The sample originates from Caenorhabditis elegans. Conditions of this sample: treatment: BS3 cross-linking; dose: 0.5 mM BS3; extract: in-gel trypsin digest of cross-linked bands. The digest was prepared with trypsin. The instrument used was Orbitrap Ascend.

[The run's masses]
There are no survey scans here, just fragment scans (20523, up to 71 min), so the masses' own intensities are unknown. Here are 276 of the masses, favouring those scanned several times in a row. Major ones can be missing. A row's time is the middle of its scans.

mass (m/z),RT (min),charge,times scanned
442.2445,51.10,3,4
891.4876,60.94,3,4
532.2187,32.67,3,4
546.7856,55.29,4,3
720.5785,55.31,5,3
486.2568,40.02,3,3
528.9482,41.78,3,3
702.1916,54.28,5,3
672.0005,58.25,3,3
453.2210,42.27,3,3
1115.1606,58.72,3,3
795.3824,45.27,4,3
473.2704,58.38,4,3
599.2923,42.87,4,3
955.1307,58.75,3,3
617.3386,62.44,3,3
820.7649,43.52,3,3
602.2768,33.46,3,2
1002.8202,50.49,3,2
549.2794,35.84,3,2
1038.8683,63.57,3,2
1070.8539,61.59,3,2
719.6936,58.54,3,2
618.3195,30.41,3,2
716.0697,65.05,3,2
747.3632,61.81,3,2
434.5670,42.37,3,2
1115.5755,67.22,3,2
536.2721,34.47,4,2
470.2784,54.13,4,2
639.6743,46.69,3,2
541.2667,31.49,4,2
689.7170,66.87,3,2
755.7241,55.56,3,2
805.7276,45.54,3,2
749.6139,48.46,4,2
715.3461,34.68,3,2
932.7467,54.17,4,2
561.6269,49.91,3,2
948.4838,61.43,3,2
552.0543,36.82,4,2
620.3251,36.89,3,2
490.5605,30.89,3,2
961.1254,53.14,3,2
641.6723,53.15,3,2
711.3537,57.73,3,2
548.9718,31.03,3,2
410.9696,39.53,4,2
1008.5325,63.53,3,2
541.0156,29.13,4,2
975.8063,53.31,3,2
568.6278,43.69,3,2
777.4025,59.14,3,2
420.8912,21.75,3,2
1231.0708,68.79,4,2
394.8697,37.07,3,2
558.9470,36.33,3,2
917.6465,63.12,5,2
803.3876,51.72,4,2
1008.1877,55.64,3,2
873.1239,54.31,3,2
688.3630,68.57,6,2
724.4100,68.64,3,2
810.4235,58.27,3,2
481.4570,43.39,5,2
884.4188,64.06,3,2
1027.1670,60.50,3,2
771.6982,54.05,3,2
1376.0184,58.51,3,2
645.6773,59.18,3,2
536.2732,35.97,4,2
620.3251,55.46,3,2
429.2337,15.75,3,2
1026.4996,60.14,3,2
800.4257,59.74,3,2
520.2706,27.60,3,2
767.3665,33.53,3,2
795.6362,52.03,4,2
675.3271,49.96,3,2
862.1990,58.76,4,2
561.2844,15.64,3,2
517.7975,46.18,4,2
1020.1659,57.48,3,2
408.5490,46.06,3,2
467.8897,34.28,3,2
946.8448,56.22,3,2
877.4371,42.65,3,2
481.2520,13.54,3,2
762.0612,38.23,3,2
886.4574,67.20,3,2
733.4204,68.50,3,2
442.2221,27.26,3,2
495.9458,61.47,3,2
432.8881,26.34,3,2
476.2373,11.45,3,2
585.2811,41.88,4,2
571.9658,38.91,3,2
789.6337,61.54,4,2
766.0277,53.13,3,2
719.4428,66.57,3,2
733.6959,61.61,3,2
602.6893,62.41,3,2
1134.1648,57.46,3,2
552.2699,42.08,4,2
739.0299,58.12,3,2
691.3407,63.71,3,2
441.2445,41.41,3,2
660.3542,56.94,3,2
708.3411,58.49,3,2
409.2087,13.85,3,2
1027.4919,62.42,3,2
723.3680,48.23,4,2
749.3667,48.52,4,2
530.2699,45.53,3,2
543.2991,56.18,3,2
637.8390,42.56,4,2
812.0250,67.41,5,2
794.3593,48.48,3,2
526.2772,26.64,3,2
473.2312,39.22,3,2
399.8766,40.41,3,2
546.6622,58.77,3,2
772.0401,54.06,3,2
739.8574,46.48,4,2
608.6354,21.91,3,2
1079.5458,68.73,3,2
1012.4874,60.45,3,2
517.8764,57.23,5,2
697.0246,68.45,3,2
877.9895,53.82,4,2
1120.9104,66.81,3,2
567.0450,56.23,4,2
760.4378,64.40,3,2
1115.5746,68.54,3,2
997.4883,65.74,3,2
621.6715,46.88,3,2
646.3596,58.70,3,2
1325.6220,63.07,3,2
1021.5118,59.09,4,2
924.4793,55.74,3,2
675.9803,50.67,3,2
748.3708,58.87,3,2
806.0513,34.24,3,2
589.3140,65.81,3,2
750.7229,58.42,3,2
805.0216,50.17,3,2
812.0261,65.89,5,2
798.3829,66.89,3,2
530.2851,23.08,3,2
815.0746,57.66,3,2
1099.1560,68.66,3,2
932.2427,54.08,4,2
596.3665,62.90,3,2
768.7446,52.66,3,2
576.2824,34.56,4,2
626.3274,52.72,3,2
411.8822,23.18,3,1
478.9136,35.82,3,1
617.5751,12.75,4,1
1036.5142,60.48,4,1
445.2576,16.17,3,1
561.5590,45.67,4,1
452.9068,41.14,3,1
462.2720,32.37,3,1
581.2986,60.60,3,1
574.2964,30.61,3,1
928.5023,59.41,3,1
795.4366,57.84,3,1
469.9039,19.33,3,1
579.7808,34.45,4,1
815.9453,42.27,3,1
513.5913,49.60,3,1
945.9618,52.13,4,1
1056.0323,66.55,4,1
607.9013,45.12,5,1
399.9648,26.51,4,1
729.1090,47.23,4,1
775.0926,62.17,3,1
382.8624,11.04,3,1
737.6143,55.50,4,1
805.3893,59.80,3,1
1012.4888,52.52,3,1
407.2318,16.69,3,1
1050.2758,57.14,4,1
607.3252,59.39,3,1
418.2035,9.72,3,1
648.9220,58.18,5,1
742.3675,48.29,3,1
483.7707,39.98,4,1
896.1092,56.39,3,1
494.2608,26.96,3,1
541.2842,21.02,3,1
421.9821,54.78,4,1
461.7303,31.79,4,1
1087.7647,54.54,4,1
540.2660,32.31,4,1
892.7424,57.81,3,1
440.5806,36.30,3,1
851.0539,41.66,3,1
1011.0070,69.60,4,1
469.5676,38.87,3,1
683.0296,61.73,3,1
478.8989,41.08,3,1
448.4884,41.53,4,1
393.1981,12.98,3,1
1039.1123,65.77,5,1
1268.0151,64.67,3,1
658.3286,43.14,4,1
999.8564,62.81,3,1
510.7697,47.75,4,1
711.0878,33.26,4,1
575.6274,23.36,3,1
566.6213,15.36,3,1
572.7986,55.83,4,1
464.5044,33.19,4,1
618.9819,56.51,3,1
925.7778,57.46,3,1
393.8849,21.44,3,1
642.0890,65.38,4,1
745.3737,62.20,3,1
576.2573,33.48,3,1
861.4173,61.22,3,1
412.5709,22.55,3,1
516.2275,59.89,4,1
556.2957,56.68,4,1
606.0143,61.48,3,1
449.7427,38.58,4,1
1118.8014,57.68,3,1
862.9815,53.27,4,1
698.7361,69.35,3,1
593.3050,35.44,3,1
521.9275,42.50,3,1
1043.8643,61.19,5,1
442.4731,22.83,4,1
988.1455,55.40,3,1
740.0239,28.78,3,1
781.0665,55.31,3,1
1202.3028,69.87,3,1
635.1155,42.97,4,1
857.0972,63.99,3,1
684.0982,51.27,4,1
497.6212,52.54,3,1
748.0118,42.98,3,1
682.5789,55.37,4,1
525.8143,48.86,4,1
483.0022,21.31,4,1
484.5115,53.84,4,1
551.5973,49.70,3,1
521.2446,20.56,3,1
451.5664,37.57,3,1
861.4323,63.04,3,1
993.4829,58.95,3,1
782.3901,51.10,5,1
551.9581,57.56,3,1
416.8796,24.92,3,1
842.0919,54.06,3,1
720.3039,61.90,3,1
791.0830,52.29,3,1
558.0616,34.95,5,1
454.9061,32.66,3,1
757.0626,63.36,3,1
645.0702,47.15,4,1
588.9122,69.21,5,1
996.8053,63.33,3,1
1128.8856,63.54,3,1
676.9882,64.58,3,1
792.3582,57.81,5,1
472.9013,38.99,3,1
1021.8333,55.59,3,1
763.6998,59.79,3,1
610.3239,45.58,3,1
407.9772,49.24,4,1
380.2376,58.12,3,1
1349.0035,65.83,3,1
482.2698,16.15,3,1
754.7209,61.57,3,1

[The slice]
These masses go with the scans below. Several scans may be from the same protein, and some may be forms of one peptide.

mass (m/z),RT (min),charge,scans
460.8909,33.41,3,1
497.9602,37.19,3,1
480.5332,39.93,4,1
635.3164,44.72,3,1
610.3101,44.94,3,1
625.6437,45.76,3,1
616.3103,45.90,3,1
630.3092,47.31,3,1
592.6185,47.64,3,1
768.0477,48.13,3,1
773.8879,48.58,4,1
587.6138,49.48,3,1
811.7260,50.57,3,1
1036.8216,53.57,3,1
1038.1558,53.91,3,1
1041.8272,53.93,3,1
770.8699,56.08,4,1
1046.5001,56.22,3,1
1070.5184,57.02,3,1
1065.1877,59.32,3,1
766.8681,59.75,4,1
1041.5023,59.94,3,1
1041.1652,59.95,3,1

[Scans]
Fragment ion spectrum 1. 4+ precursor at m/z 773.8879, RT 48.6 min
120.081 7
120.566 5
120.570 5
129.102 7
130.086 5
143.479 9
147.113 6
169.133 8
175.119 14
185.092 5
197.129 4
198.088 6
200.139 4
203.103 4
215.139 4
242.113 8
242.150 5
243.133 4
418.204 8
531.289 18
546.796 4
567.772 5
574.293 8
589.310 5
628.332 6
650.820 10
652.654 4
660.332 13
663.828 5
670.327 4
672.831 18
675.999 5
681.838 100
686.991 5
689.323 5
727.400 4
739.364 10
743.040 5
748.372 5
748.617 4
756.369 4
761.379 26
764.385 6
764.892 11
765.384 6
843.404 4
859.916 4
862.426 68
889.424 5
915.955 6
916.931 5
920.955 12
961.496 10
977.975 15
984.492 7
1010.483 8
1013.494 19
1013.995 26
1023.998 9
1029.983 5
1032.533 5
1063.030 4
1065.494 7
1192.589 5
Interpretation: [Dimethyl]-GTLQTMMAENIRDNTELNAVTTELQDR
Estimated probability: 0.40
Other contenders: something unlisted [0.60]
Protein: Chromosome condensation protein dpy-27 (dpy-27, P48996), if the peptide is right
Fragment ions:
y1 175.119
y3 418.204
y4 531.289
b6 660.332
y6 761.379
y15^2 859.916
y8 961.496
y9 1032.533

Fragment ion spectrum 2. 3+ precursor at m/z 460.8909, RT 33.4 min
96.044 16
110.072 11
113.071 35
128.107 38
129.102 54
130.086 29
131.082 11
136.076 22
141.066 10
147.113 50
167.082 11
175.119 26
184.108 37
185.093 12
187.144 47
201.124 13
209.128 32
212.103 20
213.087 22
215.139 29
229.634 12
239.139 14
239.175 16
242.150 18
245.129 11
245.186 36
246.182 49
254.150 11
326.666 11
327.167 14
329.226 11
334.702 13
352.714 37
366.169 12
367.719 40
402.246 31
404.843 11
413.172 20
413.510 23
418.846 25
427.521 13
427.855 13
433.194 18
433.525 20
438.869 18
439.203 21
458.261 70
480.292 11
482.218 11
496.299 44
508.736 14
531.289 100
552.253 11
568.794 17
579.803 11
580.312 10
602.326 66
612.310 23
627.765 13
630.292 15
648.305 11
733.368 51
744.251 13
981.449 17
Interpretation: GTLQTM[Oxidation]MAENIR
Estimated probability: 0.99
Other contenders: none found
Protein: Chromosome condensation protein dpy-27 (dpy-27, P48996)
Fragment ions:
a2 131.082
b2-H2O 141.066
y1 175.119
b3-H2O 254.150
y3 402.246
y8-H2O^2 482.218
y4 531.289
y5 602.326
b6-H2O 630.292
b6 648.305
y6 733.368
y8 981.449

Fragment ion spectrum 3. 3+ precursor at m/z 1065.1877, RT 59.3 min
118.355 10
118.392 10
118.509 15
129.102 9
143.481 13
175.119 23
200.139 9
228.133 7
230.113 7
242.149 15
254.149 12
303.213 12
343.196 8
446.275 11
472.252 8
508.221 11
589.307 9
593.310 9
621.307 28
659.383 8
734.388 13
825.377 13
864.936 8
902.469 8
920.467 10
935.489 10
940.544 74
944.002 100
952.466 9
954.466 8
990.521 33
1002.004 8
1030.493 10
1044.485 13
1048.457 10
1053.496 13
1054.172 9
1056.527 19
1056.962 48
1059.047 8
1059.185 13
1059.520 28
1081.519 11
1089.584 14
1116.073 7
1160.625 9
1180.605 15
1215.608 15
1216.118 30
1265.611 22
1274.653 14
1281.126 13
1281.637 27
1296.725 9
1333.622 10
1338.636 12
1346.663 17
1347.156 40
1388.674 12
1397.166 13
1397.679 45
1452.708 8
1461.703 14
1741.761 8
Interpretation: GTLQTMMAENIRDNTELN[Deamidated]AVTTELQDRK
Estimated probability: 0.35
Other contenders: GTLQTMMAENIRDN[Deamidated]TELNAVTTELQDRK [0.25]; GTLQTMMAEN[Deamidated]IRDNTELNAVTTELQDRK [0.20]; something unlisted [0.20]
Protein: Chromosome condensation protein dpy-27 (dpy-27, P48996), if the peptide is right
Fragment ions for the first candidate:
y1-H2O 129.102
b3-H2O 254.149
y2 303.213
y5 659.383
y8 990.521
b19-NH3^2 1044.485
y18^2 1059.047
parent-H2O^3 1059.185
parent-NH3^3 1059.520
y9 1089.584
y19^2 1116.073
y10 1160.625
y20^2 1180.605
y21^2 1216.118
y22^2 1281.637
y23-NH3^2 1338.636
b12 1346.663
y23^2 1347.156
b25^2 1388.674
y24^2 1397.679
y25-H2O^2 1452.708
b13 1461.703

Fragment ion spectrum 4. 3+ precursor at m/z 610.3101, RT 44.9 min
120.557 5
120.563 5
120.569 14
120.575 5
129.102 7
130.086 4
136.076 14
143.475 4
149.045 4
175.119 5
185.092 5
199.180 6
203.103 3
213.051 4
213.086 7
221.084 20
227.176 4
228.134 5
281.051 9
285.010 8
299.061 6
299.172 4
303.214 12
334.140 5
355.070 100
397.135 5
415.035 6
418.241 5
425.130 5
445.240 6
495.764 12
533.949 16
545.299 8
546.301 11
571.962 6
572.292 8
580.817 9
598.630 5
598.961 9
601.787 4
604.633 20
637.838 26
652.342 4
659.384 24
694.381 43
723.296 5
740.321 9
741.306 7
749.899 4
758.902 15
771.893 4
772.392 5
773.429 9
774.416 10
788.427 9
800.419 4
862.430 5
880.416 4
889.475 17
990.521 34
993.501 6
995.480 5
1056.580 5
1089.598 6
Interpretation: DNT[Dehydrated]ELNAVTTELQDRK
Estimated probability: 0.75
Other contenders: DNTE[Dehydrated]LNAVTTELQDRK [0.15]
Protein: Chromosome condensation protein dpy-27 (dpy-27, P48996)
Fragment ions for the first candidate:
y1-H2O 129.102
y1-NH3 130.086
int. T[Dehydrated]E-CO 185.092
int. TT 203.103
b2-NH3 213.051
int. T[Dehydrated]E 213.086
int. LN 228.134
int. LNA 299.172
y2 303.214
y3 418.241
b4-NH3 425.130
y7^2 445.240
y8^2 495.764
y14^3 533.949
y9^2 545.299
y4 546.301
y15^3 571.962
y15^3+i 572.292
y10^2 580.817
parent-NH3^3 604.633
y11^2 637.838
y5 659.384
y12^2 694.381
b7-NH3 723.296
b7 740.321
y13-H2O^2 749.899
y13^2 758.902
y6 788.427
y14^2 800.419
y7 889.475
y8 990.521
y9 1089.598

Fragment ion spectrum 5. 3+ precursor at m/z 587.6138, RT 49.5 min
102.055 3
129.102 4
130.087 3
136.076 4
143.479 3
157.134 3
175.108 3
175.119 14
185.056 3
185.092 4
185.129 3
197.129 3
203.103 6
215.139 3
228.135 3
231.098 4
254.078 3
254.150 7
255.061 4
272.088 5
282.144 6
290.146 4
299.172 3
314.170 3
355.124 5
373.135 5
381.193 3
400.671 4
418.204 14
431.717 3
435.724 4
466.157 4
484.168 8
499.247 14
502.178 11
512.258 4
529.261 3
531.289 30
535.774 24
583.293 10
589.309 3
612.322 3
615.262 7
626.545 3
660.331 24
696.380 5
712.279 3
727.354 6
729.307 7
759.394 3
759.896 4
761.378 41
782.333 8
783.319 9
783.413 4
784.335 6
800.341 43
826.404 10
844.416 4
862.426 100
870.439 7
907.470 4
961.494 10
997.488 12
Interpretation: [Acetyl]-DNTELNAVTTELQDR
Estimated probability: 0.75
Other contenders: something unlisted [0.25]
Protein: Chromosome condensation protein dpy-27 (dpy-27, P48996), if the peptide is right
Fragment ions:
immonium E 102.055
int. TT-CO 175.108
y1 175.119
int. TT-H2O 185.092
int. TT 203.103
int. LN 228.135
int. TE 231.098
b2-H2O 254.078
b2-NH3 255.061
b2 272.088
y2 290.146
int. LNA 299.172
b3-H2O 355.124
b3 373.135
y6^2 381.193
y3 418.204
y7^2 431.717
b4-H2O 484.168
b4 502.178
y4 531.289
b5 615.262
y5 660.331
b6-NH3 712.279
b6 729.307
y6 761.378
b7-H2O 782.333
b7-NH3 783.319
b7 800.341
y7-H2O 844.416
y7 862.426
y8 961.494

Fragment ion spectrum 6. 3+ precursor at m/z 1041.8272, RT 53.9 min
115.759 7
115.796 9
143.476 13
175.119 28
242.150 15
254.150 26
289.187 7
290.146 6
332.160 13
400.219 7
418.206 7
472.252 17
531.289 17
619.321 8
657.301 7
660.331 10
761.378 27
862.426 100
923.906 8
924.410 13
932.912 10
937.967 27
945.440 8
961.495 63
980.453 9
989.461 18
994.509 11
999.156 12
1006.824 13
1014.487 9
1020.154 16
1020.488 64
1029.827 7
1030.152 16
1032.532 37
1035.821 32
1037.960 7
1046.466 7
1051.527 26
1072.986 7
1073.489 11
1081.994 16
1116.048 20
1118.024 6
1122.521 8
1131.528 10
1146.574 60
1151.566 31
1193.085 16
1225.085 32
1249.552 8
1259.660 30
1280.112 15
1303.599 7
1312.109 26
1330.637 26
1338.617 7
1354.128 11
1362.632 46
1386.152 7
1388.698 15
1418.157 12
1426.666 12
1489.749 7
Interpretation: no reliable match

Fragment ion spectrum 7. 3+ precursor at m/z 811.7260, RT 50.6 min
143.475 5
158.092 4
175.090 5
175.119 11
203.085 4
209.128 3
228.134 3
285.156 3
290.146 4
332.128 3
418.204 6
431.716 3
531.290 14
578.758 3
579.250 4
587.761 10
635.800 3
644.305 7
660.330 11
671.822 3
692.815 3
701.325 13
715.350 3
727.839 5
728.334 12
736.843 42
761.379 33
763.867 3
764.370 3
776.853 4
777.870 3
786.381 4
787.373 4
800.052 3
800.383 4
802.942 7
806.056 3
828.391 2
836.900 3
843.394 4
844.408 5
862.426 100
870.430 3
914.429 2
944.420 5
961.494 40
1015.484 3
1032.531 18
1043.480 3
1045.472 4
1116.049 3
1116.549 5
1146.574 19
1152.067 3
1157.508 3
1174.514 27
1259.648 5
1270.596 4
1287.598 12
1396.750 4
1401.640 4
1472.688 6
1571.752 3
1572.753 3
Interpretation: MAENIRDNTELNAVTTELQDR
Estimated probability: 0.99
Other contenders: none found
Protein: Chromosome condensation protein dpy-27 (dpy-27, P48996)
Fragment ions:
y1-NH3 158.092
a2 175.090
y1 175.119
b2 203.085
int. NI 228.134
int. NAV 285.156
y2 290.146
b3 332.128
y3 418.204
y7^2 431.716
y4 531.290
b10-H2O^2 578.758
b10-NH3^2 579.250
b10^2 587.761
b11^2 644.305
y5 660.330
b12-NH3^2 692.815
b12^2 701.325
b6 715.350
b13-H2O^2 727.839
b13-NH3^2 728.334
b13^2 736.843
y6 761.379
b14-NH3^2 777.870
b14^2 786.381
parent-NH3^3 806.056
b15-NH3^2 828.391
b15^2 836.900
y7-H2O 844.408
y7 862.426
b8 944.420
y8 961.494
y9 1032.531
b9 1045.472
y19^2 1116.049
y19^2+i 1116.549
y10 1146.574
b10 1174.514
y11 1259.648
b11 1287.598
b12 1401.640
b13 1472.688
b14 1571.752
b14+i 1572.753

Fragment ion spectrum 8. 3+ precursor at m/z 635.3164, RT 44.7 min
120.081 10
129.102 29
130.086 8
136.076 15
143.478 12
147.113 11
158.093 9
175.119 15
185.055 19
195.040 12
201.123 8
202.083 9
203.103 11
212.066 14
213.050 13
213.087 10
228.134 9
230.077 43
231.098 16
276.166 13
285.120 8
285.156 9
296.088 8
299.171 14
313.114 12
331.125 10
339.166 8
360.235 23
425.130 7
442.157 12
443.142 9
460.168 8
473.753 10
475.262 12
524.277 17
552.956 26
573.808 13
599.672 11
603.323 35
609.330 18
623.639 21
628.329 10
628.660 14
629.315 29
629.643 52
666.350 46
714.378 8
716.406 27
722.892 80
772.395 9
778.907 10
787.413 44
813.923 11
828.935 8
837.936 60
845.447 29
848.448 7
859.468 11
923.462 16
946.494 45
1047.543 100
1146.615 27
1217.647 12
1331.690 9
Interpretation: DNTELNAVTTELQD[Carbamidomethyl]RK
Estimated probability: 0.40
Other contenders: something unlisted [0.60]
Protein: Chromosome condensation protein dpy-27 (dpy-27, P48996), if the peptide is right
Fragment ions:
y1-H2O 129.102
y1-NH3 130.086
y1 147.113
int. VT 201.123
a2 202.083
int. TT 203.103
b2-H2O 212.066
b2-NH3 213.050
int. TE-H2O 213.087
int. LN 228.134
b2 230.077
int. TE 231.098
int. NAV 285.156
int. LNA 299.171
b3-H2O 313.114
b3 331.125
b4-H2O 442.157
b4-NH3 443.142
b4 460.168
y7^2 473.753
y3 475.262
y8^2 524.277
y9^2 573.808
y4 603.323
y10^2 609.330
parent-H2O^3 629.315
parent-NH3^3 629.643
y11^2 666.350
y12-NH3^2 714.378
y5 716.406
y12^2 722.892
y13-NH3^2 778.907
y13^2 787.413
y14-H2O^2 828.935
y14^2 837.936
y6 845.447
y7 946.494
y8 1047.543
y9 1146.615
y10 1217.647
y11 1331.690

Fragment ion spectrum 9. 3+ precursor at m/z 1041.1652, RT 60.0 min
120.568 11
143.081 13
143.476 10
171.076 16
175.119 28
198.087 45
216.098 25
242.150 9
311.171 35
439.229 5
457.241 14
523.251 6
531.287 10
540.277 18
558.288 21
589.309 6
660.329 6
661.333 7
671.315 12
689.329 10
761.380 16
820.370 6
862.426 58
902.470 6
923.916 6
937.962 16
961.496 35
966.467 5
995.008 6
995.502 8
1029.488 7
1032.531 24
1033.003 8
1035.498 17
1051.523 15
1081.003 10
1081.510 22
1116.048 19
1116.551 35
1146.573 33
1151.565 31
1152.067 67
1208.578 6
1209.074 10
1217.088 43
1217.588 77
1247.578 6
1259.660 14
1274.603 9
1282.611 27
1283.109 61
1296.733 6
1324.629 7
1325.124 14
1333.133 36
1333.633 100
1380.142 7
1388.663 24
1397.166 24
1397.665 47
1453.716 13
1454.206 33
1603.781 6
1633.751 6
Relative to scan 7, the neutral mass is about 688.32 Da heavier. Recurring here: that scan's y5, y6, y7, y8, y9, y10, y11 and y19^2. Moved by the same mass, divided by the ion's charge: that scan's b13^2 to 1081.003 (b19^2 here).
Interpretation: [Carbamidomethyl]-GTLQTMMAENIRDNTELNAVTTELQDR
Estimated probability: 0.75
Other contenders: something unlisted [0.25]
Protein: Chromosome condensation protein dpy-27 (dpy-27, P48996), if the peptide is right
Fragment ions:
y1 175.119
b2-H2O 198.087
b2 216.098
int. LQ 242.150
b3-H2O 311.171
b4-H2O 439.229
b4 457.241
y4 531.287
b5-H2O 540.277
b5 558.288
y5 660.329
a6 661.333
b6-H2O 671.315
b6 689.329
y6 761.380
b7 820.370
y7 862.426
y16^2 937.962
y8 961.496
y9 1032.531
parent-NH3^3 1035.498
y18^2 1051.523
b19^2 1081.003
b19^2+i 1081.510
y19^2 1116.048
y19^2+i 1116.551
y10 1146.573
y20^2 1151.565
y20^2+i 1152.067
y21-NH3^2 1208.578
y21-NH3^2+i 1209.074
y21^2 1217.088
y21^2+i 1217.588
b11 1247.578
y11 1259.660
y22^2 1282.611
y22^2+i 1283.109
y23-NH3^2 1324.629
y23-NH3^2+i 1325.124
y23^2 1333.133
y23^2+i 1333.633
y24^2 1397.166
y24^2+i 1397.665
y25^2 1453.716
y25^2+i 1454.206
y14 1603.781

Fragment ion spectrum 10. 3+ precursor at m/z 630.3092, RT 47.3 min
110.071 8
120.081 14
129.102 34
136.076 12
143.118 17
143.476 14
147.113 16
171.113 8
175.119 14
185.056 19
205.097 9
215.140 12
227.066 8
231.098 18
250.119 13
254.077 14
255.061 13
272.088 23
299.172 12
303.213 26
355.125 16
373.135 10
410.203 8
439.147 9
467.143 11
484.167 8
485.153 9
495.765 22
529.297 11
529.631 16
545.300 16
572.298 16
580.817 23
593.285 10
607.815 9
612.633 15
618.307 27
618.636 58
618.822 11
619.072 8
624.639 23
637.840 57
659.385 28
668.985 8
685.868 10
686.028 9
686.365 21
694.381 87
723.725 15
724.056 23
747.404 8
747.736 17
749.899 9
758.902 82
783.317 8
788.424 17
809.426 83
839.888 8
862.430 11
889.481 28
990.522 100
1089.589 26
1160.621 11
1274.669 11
Interpretation: [Acetyl]-DNTELNAVTTELQDRK
Estimated probability: 0.40
Other contenders: something unlisted [0.60]
Protein: Chromosome condensation protein dpy-27 (dpy-27, P48996), if the peptide is right
Fragment ions:
y1-H2O 129.102
int. AV-CO 143.118
y1 147.113
int. AV 171.113
int. TE 231.098
b2-H2O 254.077
b2-NH3 255.061
b2 272.088
int. LNA 299.172
y2 303.213
b3-H2O 355.125
b3 373.135
b4-H2O 484.167
b4-NH3 485.153
y8^2 495.765
y9^2 545.300
y10^2 580.817
parent-NH3^3 624.639
y11^2 637.840
y5 659.385
y12-NH3^2 685.868
y12^2 694.381
y13-H2O^2 749.899
y13^2 758.902
b7-NH3 783.317
y6 788.424
y14^2 809.426
y7 889.481
y8 990.522
y9 1089.589
y10 1160.621
y11 1274.669

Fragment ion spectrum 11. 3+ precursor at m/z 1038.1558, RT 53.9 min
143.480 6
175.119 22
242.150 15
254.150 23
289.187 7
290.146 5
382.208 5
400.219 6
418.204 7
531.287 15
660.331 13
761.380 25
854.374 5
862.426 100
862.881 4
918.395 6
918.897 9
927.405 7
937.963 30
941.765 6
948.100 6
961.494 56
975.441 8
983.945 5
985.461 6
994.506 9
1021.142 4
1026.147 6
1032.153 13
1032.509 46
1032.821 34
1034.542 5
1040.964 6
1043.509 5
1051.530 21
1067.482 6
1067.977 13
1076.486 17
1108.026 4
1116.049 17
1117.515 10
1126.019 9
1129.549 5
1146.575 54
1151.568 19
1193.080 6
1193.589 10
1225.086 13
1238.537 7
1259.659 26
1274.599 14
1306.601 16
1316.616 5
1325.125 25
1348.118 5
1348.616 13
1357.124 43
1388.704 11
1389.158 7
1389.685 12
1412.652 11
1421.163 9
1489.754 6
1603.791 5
Against scan 7, this peptide measures about 679.29 Da heavier. Shared peaks include that scan's y4, y5, y6, y7, y8, y10, y11 and y19^2. Moved by the same mass, divided by the ion's charge: scan 7's b10^2 to 927.405 (b16^2 here), b11^2 to 983.945 (b17^2 here), b12^2 to 1040.964 (b18^2 here), b13^2 to 1076.486 (b19^2 here), b14^2 to 1126.019 (b20^2 here).
Interpretation: GTLQTM[Dioxidation]M[Oxidation]AENIRDNTELNAVTTELQDR
Estimated probability: 0.90
Other contenders: none found
Protein: Chromosome condensation protein dpy-27 (dpy-27, P48996)
Fragment ions:
y1 175.119
int. LQ 242.150
b3-H2O 254.150
y2 290.146
b4-H2O 382.208
b4 400.219
y3 418.204
y4 531.287
y5 660.331
y6 761.380
b15-NH3^2 854.374
y7 862.426
b15^2 862.881
b16-H2O^2 918.395
b16-NH3^2 918.897
b16^2 927.405
y16^2 937.963
y8 961.494
b17-NH3^2 975.441
b17^2 983.945
y25^3 985.461
y17^2 994.506
parent-H2O^3 1032.153
b18^2 1040.964
y18^2 1051.530
b19-H2O^2 1067.482
b19-NH3^2 1067.977
b19^2 1076.486
y19^2 1116.049
b20-NH3^2 1117.515
b20^2 1126.019
y10-NH3 1129.549
y10 1146.575
y20^2 1151.568
y21-CH4SO^2 1193.080
y21-CH4SO^2+i 1193.589
y21^2 1225.086
b11 1238.537
y11 1259.659
y22-CH4SO^2 1274.599
y22^2 1306.601
y23-CH4SO^2 1325.125
y23-NH3^2 1348.616
y23^2 1357.124
y12 1388.704
y24-CH4SO^2 1389.158
y24-NH3^2 1412.652
y24^2 1421.163
y13 1489.754
y14 1603.791

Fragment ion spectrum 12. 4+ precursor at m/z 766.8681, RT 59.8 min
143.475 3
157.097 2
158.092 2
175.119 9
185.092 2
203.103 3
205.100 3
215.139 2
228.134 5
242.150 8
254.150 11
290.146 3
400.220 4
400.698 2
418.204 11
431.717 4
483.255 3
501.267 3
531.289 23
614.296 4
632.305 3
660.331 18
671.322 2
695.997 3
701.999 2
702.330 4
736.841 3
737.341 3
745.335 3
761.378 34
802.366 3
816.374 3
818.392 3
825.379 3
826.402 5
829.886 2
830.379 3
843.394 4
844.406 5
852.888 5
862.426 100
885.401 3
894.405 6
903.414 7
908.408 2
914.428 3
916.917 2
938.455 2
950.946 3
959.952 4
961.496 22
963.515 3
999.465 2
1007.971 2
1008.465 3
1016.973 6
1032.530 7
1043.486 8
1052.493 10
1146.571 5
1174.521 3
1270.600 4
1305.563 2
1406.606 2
Relative to scan 7, the neutral mass is about 631.29 Da heavier. Shared peaks include that scan's y4, y5, y6, y7, y7^2, y8, y9 and y10. Shifted by that mass, divided by the ion's charge: that scan's b10^2 to 903.414 (b16^2 here), b11^2 to 959.952 (b17^2 here), b12^2 to 1016.973 (b18^2 here), b13^2 to 1052.493 (b19^2 here).
Interpretation: GTLQTMMAENIRDNTELNAVTTELQDR
Estimated probability: 0.90
Other contenders: none found
Protein: Chromosome condensation protein dpy-27 (dpy-27, P48996)
Fragment ions:
y1-NH3 158.092
y1 175.119
int. TT-H2O 185.092
int. TT 203.103
int. TL 215.139
int. NI 228.134
int. LQ 242.150
b3-H2O 254.150
y2 290.146
b4 400.220
y3 418.204
y7^2 431.717
b5-H2O 483.255
b5 501.267
y4 531.289
b6-H2O 614.296
b6 632.305
y5 660.331
b7-H2O 745.335
y6 761.378
b8-H2O 816.374
b15-H2O^2 829.886
b15-NH3^2 830.379
y7 862.426
b16-H2O^2 894.405
b16^2 903.414
b17-H2O^2 950.946
b17^2 959.952
y8 961.496
b18-H2O^2 1007.971
b18-NH3^2 1008.465
b18^2 1016.973
y9 1032.530
b19-H2O^2 1043.486
b19^2 1052.493
y10 1146.571

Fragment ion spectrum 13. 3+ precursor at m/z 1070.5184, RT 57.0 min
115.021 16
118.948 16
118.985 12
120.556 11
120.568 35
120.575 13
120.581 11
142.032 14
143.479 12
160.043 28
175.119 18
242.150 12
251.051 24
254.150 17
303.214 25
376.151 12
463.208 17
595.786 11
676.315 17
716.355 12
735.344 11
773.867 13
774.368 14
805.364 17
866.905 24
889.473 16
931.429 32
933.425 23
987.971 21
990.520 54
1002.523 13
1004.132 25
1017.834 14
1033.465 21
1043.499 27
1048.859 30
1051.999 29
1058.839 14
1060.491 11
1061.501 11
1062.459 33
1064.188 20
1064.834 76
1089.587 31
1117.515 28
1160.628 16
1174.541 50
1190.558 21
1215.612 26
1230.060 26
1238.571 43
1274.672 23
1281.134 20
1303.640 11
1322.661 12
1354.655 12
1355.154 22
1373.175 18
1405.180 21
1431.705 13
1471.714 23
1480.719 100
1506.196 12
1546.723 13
Interpretation: GTLQTM[Oxidation]MAENIRDNTELNAVTTELQDRK selected as M+1
Estimated probability: 0.75
Other contenders: GTLQ[Deamidated]TM[Oxidation]MAENIRDNTELNAVTTELQDRK [0.15]
Protein: Chromosome condensation protein dpy-27 (dpy-27, P48996)
Fragment ions for the first candidate:
b3-H2O 254.150
y2 303.214
y7 889.473
y8 990.520
parent-CH4SO^3 1048.859
b19^2 1060.491
parent-H2O^3 1064.188
y9 1089.587
y10 1160.628
y21^2 1215.612
y11 1274.672
y22^2 1281.134
y23-CH4SO^2 1322.661
y23^2 1354.655
y23^2+i 1355.154
y24-CH4SO^2 1373.175
y24^2 1405.180

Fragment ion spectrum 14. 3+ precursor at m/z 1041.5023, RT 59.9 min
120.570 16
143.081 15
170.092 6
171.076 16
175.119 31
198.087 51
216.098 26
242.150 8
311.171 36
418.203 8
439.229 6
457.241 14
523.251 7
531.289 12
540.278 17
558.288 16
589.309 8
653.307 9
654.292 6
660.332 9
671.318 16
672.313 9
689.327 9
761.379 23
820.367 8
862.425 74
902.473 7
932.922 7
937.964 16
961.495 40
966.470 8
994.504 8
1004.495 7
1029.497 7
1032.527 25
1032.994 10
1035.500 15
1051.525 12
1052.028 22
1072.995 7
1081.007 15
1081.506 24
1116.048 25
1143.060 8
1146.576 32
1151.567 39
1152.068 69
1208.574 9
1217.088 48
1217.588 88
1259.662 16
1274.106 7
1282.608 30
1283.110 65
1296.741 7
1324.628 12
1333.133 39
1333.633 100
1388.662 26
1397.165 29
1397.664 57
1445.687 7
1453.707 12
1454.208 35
Interpretation: [Acetyl]-GTLQTM[Oxidation]MAENIRDNTELNAVTTELQDR
Estimated probability: 0.35
Other contenders: something unlisted [0.65]
Protein: Chromosome condensation protein dpy-27 (dpy-27, P48996), if the peptide is right
Fragment ions:
y1 175.119
y3 418.203
y4 531.289
y5 660.332
y6 761.379
y7 862.425
y16^2 937.964
y8 961.495
y17^2 994.504
y9 1032.527
parent-H2O^3 1035.500
y18^2 1051.525
y18^2+i 1052.028
b19^2 1081.506
y19^2 1116.048
y20-NH3^2 1143.060
y10 1146.576
y20^2 1151.567
y20^2+i 1152.068
y21-NH3^2 1208.574
y21^2 1217.088
y21^2+i 1217.588
y11 1259.662

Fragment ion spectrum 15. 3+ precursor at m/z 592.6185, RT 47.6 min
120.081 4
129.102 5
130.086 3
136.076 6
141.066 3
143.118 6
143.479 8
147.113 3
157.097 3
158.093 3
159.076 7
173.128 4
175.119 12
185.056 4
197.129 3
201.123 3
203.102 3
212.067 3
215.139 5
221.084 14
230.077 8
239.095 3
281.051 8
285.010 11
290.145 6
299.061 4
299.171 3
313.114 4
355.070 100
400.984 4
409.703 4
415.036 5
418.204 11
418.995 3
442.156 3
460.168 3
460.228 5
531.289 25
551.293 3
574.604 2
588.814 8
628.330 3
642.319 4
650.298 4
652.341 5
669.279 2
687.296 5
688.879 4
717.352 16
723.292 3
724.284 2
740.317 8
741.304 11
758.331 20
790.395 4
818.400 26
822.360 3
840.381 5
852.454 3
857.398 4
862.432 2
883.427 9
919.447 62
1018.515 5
Relative to scan 7, the neutral mass is about 657.32 Da lighter. Recurring here: that scan's y1, y2, y3 and y4.
Interpretation: DNTELNAVTTE[Carbamidomethyl]LQDR
Estimated probability: 0.90
Other contenders: none found
Protein: Chromosome condensation protein dpy-27 (dpy-27, P48996)
Fragment ions:
y1-NH3 158.093
int. VT-CO 173.128
y1 175.119
int. VT 201.123
int. TT 203.102
b2-H2O 212.067
b2 230.077
y2 290.145
int. LNA 299.171
b3-H2O 313.114
y6^2 409.703
y3 418.204
b4-H2O 442.156
b4 460.168
y7^2 460.228
y4 531.289
b6-H2O 669.279
b6 687.296
y5 717.352
b7-H2O 740.317
b7-NH3 741.304
b7 758.331
y6 818.400
b8-NH3 840.381
b8 857.398
y7 919.447
y8 1018.515

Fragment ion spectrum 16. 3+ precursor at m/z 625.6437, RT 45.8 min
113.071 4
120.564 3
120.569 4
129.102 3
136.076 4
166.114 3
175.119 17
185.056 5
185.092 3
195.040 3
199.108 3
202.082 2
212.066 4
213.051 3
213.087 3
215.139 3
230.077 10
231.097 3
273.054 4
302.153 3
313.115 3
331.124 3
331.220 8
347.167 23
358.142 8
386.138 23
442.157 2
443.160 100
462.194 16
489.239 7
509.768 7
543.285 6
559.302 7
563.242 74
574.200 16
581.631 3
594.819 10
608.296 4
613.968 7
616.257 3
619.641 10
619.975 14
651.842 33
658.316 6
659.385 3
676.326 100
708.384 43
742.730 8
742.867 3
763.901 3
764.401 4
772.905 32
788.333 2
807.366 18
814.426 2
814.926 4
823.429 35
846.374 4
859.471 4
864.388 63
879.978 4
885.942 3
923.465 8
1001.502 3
Interpretation: DNTELNAVTT[Formyl]ELQDRK
Estimated probability: 0.45
Other contenders: DNTELNAVT[Formyl]TELQDRK [0.45]
Protein: Chromosome condensation protein dpy-27 (dpy-27, P48996)
Fragment ions for the first candidate:
y1-H2O 129.102
a2 202.082
b2-H2O 212.066
b2-NH3 213.051
b2 230.077
b3-H2O 313.115
b3 331.124
b4-H2O 442.157
y8^2 509.768
y9^2 559.302
y10^2 594.819
parent-H2O^3 619.641
parent-NH3^3 619.975
y11^2 651.842
y5 659.385
y12^2 708.384
y13-H2O^2 763.901
y13-NH3^2 764.401
y13^2 772.905
y14-H2O^2 814.426
y14-NH3^2 814.926
y14^2 823.429
y8-NH3 1001.502

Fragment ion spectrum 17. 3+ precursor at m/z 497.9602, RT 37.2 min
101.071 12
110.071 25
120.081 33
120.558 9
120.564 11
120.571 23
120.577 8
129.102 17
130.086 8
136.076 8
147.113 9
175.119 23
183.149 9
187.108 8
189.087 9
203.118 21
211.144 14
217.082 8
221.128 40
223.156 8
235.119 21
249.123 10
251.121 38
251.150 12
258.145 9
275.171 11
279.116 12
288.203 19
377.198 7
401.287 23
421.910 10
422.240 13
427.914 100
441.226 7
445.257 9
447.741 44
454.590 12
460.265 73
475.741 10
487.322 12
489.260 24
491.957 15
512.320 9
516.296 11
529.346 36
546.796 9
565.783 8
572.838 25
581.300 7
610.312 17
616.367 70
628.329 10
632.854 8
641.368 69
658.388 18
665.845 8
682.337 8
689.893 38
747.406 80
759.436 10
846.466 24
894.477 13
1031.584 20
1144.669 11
Interpretation: LPHLK[Carbamidomethyl]STEQLLR
Estimated probability: 0.90
Other contenders: none found
Protein: Chromosome condensation protein dpy-27 (dpy-27, P48996)
Fragment ions:
immonium Q 101.071
immonium H 110.071
y1 175.119
a2 183.149
b2 211.144
y2 288.203
y3 401.287
y10^3 427.914
y11^3 460.265
parent-H2O^3 491.957
y4-NH3 512.320
y8^2 516.296
y4 529.346
y9^2 572.838
y10-NH3^2 632.854
y10^2 641.368
y5 658.388
y11^2 689.893
y6 759.436
y7 846.466
y8 1031.584
y9 1144.669

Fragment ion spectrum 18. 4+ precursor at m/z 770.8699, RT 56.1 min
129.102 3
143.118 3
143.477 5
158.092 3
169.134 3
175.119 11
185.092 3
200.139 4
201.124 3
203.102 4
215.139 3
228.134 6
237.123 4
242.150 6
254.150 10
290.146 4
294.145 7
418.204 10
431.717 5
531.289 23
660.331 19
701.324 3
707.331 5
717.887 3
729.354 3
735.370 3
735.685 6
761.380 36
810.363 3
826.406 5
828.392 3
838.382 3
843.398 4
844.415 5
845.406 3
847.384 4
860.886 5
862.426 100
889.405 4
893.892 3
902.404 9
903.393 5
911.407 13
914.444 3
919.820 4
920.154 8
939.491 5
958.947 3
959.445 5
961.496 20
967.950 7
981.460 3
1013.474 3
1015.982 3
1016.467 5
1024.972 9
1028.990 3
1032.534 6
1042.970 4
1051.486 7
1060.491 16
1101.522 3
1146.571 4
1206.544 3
Interpretation: GTLQTM[Oxidation]MAENIRDNTELNAVTTELQDR
Estimated probability: 0.45
Other contenders: GTLQTMM[Oxidation]AENIRDNTELNAVTTELQDR [0.45]
Protein: Chromosome condensation protein dpy-27 (dpy-27, P48996)
Fragment ions for the first candidate:
y1-NH3 158.092
y1 175.119
int. TT-H2O 185.092
int. NI-CO 200.139
int. VT 201.124
int. TT 203.102
int. TL 215.139
int. NI 228.134
int. LQ 242.150
b3-H2O 254.150
y2 290.146
y3 418.204
y7^2 431.717
y4 531.289
y5 660.331
y6 761.380
y7-H2O 844.415
y7-NH3 845.406
y7 862.426
b16-H2O^2 902.404
b16^2 911.407
b17-H2O^2 958.947
b17-NH3^2 959.445
y8 961.496
b17^2 967.950
b18-NH3^2 1016.467
b18^2 1024.972
y9 1032.534
b19-H2O^2 1051.486
b19^2 1060.491
y10 1146.571
b11 1206.544

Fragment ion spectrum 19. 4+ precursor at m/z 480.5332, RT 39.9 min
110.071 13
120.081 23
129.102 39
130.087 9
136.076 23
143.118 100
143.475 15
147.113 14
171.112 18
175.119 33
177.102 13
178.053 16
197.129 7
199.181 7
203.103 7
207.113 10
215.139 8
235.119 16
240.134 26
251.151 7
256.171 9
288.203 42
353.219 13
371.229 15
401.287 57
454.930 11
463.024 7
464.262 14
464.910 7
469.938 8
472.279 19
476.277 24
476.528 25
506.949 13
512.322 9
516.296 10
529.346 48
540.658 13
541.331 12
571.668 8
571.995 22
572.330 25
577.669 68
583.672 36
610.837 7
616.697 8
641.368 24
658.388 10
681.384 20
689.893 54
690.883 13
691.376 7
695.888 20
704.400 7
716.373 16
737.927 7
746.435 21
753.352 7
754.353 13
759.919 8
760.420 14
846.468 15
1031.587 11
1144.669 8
Against scan 17, the neutral mass is about 427.24 Da heavier. The peaks in common include that scan's y4, y5, y7, y8, y8^2, y9, y10^2 and y11^2.
Interpretation: AVEKLPHLK[Carbamidomethyl]STEQLLR
Estimated probability: 0.90
Other contenders: none found
Protein: Chromosome condensation protein dpy-27 (dpy-27, P48996)
Fragment ions:
immonium H 110.071
a2 143.118
b2 171.112
y1 175.119
int. PH 235.119
int. HL 251.151
y2 288.203
int. EKL-H2O 353.219
int. EKL 371.229
y3 401.287
b12^3 464.262
parent-NH3^4 476.277
parent-NH3^4+i 476.528
b13^3 506.949
y4-NH3 512.322
y8^2 516.296
y4 529.346
y13^3 540.658
b5 541.331
b10-NH3^2 572.330
y14^3 583.672
y15^3 616.697
y10^2 641.368
y5 658.388
y11-NH3^2 681.384
y11^2 689.893
b12^2 695.888
y12-NH3^2 737.927
y12^2 746.435
b13^2 759.919
b13^2+i 760.420
y7 846.468
y8 1031.587
y9 1144.669

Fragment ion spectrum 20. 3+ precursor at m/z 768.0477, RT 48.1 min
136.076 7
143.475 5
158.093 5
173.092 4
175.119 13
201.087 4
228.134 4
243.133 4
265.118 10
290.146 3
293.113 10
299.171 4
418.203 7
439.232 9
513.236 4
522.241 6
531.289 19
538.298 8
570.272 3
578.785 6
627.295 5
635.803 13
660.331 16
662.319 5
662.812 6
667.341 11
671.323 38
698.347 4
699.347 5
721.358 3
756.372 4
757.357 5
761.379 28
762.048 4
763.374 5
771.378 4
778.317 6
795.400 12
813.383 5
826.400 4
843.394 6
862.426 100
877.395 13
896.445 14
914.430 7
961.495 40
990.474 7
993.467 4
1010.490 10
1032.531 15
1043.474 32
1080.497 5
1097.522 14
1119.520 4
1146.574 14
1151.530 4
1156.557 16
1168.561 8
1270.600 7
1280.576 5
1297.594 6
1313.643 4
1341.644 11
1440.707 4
Compared with scan 7, the neutral mass is about 131.03 Da lighter. Shared peaks include scan 7's y3, y4, y5, y6, y7, y8, y9 and y10. Moved by the same mass, divided by the ion's charge: scan 7's b3 to 201.087 (b2 here), b8 to 813.383 (b7 here), b9 to 914.430 (b8 here), b10 to 1043.474 (b9 here), b10^2 to 522.241 (b9^2 here).
Interpretation: AENIRDNTELNAVTTELQDR
Estimated probability: 0.99
Other contenders: none found
Protein: Chromosome condensation protein dpy-27 (dpy-27, P48996)
Fragment ions:
y1-NH3 158.093
a2 173.092
y1 175.119
b2 201.087
int. NI 228.134
int. EL 243.133
y2 290.146
int. LNA 299.171
y3 418.203
b9-H2O^2 513.236
b9^2 522.241
y4 531.289
b10-NH3^2 570.272
b10^2 578.785
b11-NH3^2 627.295
b11^2 635.803
y5 660.331
b12-H2O^2 662.319
b12-NH3^2 662.812
b12^2 671.323
b6 699.347
y6 761.379
parent-H2O^3 762.048
b14^2 771.378
b7 813.383
y7 862.426
b8 914.430
y8 961.495
y9 1032.531
b9 1043.474
y10 1146.574
b10 1156.557
b11 1270.600
a12 1313.643
b12 1341.644
b13 1440.707

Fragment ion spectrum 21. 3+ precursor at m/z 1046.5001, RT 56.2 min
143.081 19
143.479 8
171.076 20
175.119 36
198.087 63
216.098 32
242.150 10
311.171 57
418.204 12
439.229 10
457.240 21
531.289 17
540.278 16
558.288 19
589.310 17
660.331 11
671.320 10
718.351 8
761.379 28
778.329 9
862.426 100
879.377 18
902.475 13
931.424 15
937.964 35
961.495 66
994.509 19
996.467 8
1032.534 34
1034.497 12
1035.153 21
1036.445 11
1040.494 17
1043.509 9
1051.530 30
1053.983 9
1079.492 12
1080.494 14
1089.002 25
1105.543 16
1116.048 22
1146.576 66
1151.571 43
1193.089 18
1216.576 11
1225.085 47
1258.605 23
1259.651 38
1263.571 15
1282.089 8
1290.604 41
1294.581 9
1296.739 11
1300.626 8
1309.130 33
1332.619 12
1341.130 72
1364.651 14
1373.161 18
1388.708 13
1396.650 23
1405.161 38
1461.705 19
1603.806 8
Relative to scan 11, this peptide measures about 25.03 Da heavier. The peaks in common include that scan's y12, y14, y16^2, y17^2, y18^2, y19^2, y20^2 and y21^2. Shifted by that mass, divided by the ion's charge: scan 11's b11 to 1263.571, b17^2 to 996.467, b19^2 to 1089.002.
Interpretation: [Carbamidomethyl]-GTLQTMM[Oxidation]AENIRDNTELNAVTTELQDR
Estimated probability: 0.70
Other contenders: something unlisted [0.30]
Protein: Chromosome condensation protein dpy-27 (dpy-27, P48996), if the peptide is right
Fragment ions:
y1 175.119
b2-H2O 198.087
b2 216.098
int. LQ 242.150
b3-H2O 311.171
y3 418.204
b4-H2O 439.229
b4 457.240
y4 531.289
b5-H2O 540.278
b5 558.288
y5 660.331
b6-H2O 671.320
y6 761.379
y7 862.426
y16^2 937.964
y8 961.495
y17^2 994.509
b17^2 996.467
y9 1032.534
b9 1036.445
parent-H2O^3 1040.494
y18^2 1051.530
b19-NH3^2 1080.494
b19^2 1089.002
y19^2 1116.048
y10 1146.576
y20^2 1151.571
y21-CH4SO^2 1193.089
y21-NH3^2 1216.576
y21^2 1225.085
y22-CH4SO^2 1258.605
y11 1259.651
b11 1263.571
y22-NH3^2 1282.089
y22^2 1290.604
y23-CH4SO^2 1309.130
y23-NH3^2 1332.619
y23^2 1341.130
y24-CH4SO^2 1373.161
y12 1388.708
y24-NH3^2 1396.650
y24^2 1405.161
y25^2 1461.705
y14 1603.806

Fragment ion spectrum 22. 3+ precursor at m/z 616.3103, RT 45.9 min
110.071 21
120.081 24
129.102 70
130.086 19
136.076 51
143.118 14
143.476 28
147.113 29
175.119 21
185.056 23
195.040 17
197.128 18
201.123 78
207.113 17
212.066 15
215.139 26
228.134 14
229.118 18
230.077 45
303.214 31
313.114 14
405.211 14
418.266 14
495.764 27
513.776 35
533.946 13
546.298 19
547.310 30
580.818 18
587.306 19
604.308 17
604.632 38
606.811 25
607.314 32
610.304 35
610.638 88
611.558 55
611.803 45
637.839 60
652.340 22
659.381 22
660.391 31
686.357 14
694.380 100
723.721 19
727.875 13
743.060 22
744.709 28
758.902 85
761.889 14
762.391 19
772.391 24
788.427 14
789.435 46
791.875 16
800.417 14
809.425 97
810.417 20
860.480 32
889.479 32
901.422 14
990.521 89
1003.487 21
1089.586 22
Against scan 15, this peptide measures about 71.08 Da heavier. Recurring here: that scan's b2. Moved by the same mass, divided by the ion's charge: that scan's y5 to 788.427 (y6 here), y6 to 889.479 (y7 here), y7 to 990.521 (y8 here), y7^2 to 495.764 (y8^2 here), y8 to 1089.586 (y9 here).
Interpretation: DNTELNAVTTELQDRK
Estimated probability: 0.99
Other contenders: none found
Protein: Chromosome condensation protein dpy-27 (dpy-27, P48996)
Fragment ions:
y1-H2O 129.102
y1-NH3 130.086
y1 147.113
int. VT 201.123
b2-H2O 212.066
int. LN 228.134
b2 230.077
y2 303.214
b3-H2O 313.114
y8^2 495.764
y4 546.298
y10^2 580.818
parent-H2O^3 610.304
parent-NH3^3 610.638
y11^2 637.839
y5 659.381
y12^2 694.380
y13^2 758.902
y6 788.427
y14-H2O^2 800.417
y14^2 809.425
y7 889.479
y8 990.521
y9 1089.586
Likely interfering peptide: DLKVHSEEYEKNQAEIEATVK (4+, m/z 615.81): b2 229.118, y4 418.266, y5 547.310, y6 660.391, y7 789.435

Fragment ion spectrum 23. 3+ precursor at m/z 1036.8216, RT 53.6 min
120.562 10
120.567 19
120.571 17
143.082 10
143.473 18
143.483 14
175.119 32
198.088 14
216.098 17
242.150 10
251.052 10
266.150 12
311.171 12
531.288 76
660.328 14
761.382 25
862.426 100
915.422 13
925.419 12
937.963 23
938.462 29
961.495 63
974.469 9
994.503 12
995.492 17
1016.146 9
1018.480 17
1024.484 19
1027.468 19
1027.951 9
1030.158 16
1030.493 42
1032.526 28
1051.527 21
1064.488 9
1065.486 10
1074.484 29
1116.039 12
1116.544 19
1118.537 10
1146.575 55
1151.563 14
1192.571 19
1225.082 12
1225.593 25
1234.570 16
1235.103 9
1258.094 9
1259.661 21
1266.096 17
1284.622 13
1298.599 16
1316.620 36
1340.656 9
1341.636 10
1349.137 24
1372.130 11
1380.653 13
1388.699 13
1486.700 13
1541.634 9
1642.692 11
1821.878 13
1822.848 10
Interpretation: GT[Formyl]LQTMM[Oxidation]AENIRDNTELNAVTTELQDR
Estimated probability: 0.30
Other contenders: GTLQT[Formyl]MM[Oxidation]AENIRDNTELNAVTTELQDR [0.30]; [Formyl]-GTLQTMM[Oxidation]AENIRDNTELNAVTTELQDR [0.20]; something unlisted [0.20]
Protein: Chromosome condensation protein dpy-27 (dpy-27, P48996), if the peptide is right
Fragment ions for the first candidate:
y1 175.119
int. NT-H2O 198.088
int. NT 216.098
int. LQ 242.150
y4^2 266.150
y4 531.288
y5 660.328
y6 761.382
y7 862.426
b16^2 925.419
y16^2 937.963
y16^2+i 938.462
y8 961.495
y17^2 994.503
y9 1032.526
y18^2 1051.527
b19-H2O^2 1065.486
b19^2 1074.484
y19^2 1116.039
y19^2+i 1116.544
y10 1146.575
y20^2 1151.563
b22^2 1225.082
b22^2+i 1225.593
y11 1259.661
y12 1388.699

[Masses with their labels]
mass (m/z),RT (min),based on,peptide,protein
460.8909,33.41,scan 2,GTLQTM[Oxidation]MAENIR,dpy-27
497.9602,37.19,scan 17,LPHLK[Carbamidomethyl]STEQLLR,dpy-27
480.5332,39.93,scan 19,AVEKLPHLK[Carbamidomethyl]STEQLLR,dpy-27
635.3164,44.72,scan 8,DNTELNAVTTELQD[Carbamidomethyl]RK (only a guess),"dpy-27, if the peptide is right"
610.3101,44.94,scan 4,DNT[Dehydrated]ELNAVTTELQDRK (site uncertain),dpy-27
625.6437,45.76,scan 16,DNTELNAVTT[Formyl]ELQDRK (site uncertain),dpy-27
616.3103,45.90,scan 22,DNTELNAVTTELQDRK,dpy-27
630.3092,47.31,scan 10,[Acetyl]-DNTELNAVTTELQDRK (only a guess),"dpy-27, if the peptide is right"
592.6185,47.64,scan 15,DNTELNAVTTE[Carbamidomethyl]LQDR,dpy-27
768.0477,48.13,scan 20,AENIRDNTELNAVTTELQDR,dpy-27
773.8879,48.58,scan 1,[Dimethyl]-GTLQTMMAENIRDNTELNAVTTELQDR (only a guess),"dpy-27, if the peptide is right"
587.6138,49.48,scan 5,[Acetyl]-DNTELNAVTTELQDR (uncertain),"dpy-27, if the peptide is right"
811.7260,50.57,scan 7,MAENIRDNTELNAVTTELQDR,dpy-27
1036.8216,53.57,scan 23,GT[Formyl]LQTMM[Oxidation]AENIRDNTELNAVTTELQDR (only a guess),"dpy-27, if the peptide is right"
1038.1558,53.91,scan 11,GTLQTM[Dioxidation]M[Oxidation]AENIRDNTELNAVTTELQDR,dpy-27
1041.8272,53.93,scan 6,no label,-
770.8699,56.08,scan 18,GTLQTM[Oxidation]MAENIRDNTELNAVTTELQDR (site uncertain),dpy-27
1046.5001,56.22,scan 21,[Carbamidomethyl]-GTLQTMM[Oxidation]AENIRDNTELNAVTTELQDR (uncertain),"dpy-27, if the peptide is right"
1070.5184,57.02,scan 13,GTLQTM[Oxidation]MAENIRDNTELNAVTTELQDRK selected as M+1 (uncertain),dpy-27
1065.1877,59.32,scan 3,GTLQTMMAENIRDNTELN[Deamidated]AVTTELQDRK (only a guess),"dpy-27, if the peptide is right"
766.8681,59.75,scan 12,GTLQTMMAENIRDNTELNAVTTELQDR,dpy-27
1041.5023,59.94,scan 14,[Acetyl]-GTLQTM[Oxidation]MAENIRDNTELNAVTTELQDR (only a guess),"dpy-27, if the peptide is right"
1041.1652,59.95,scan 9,[Carbamidomethyl]-GTLQTMMAENIRDNTELNAVTTELQDR (uncertain),"dpy-27, if the peptide is right"

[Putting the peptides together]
- Scans 2, 4, 7, 11, 12, 13, 15, 16, 17, 18, 19, 20 and 22: 9 peptides of Chromosome condensation protein dpy-27 (dpy-27, P48996). These scans cover residues 534-561 and 567-582 of its 1469 residues. Scans 1, 3, 5, 8, 9, 10, 14, 21 and 23 may belong here too.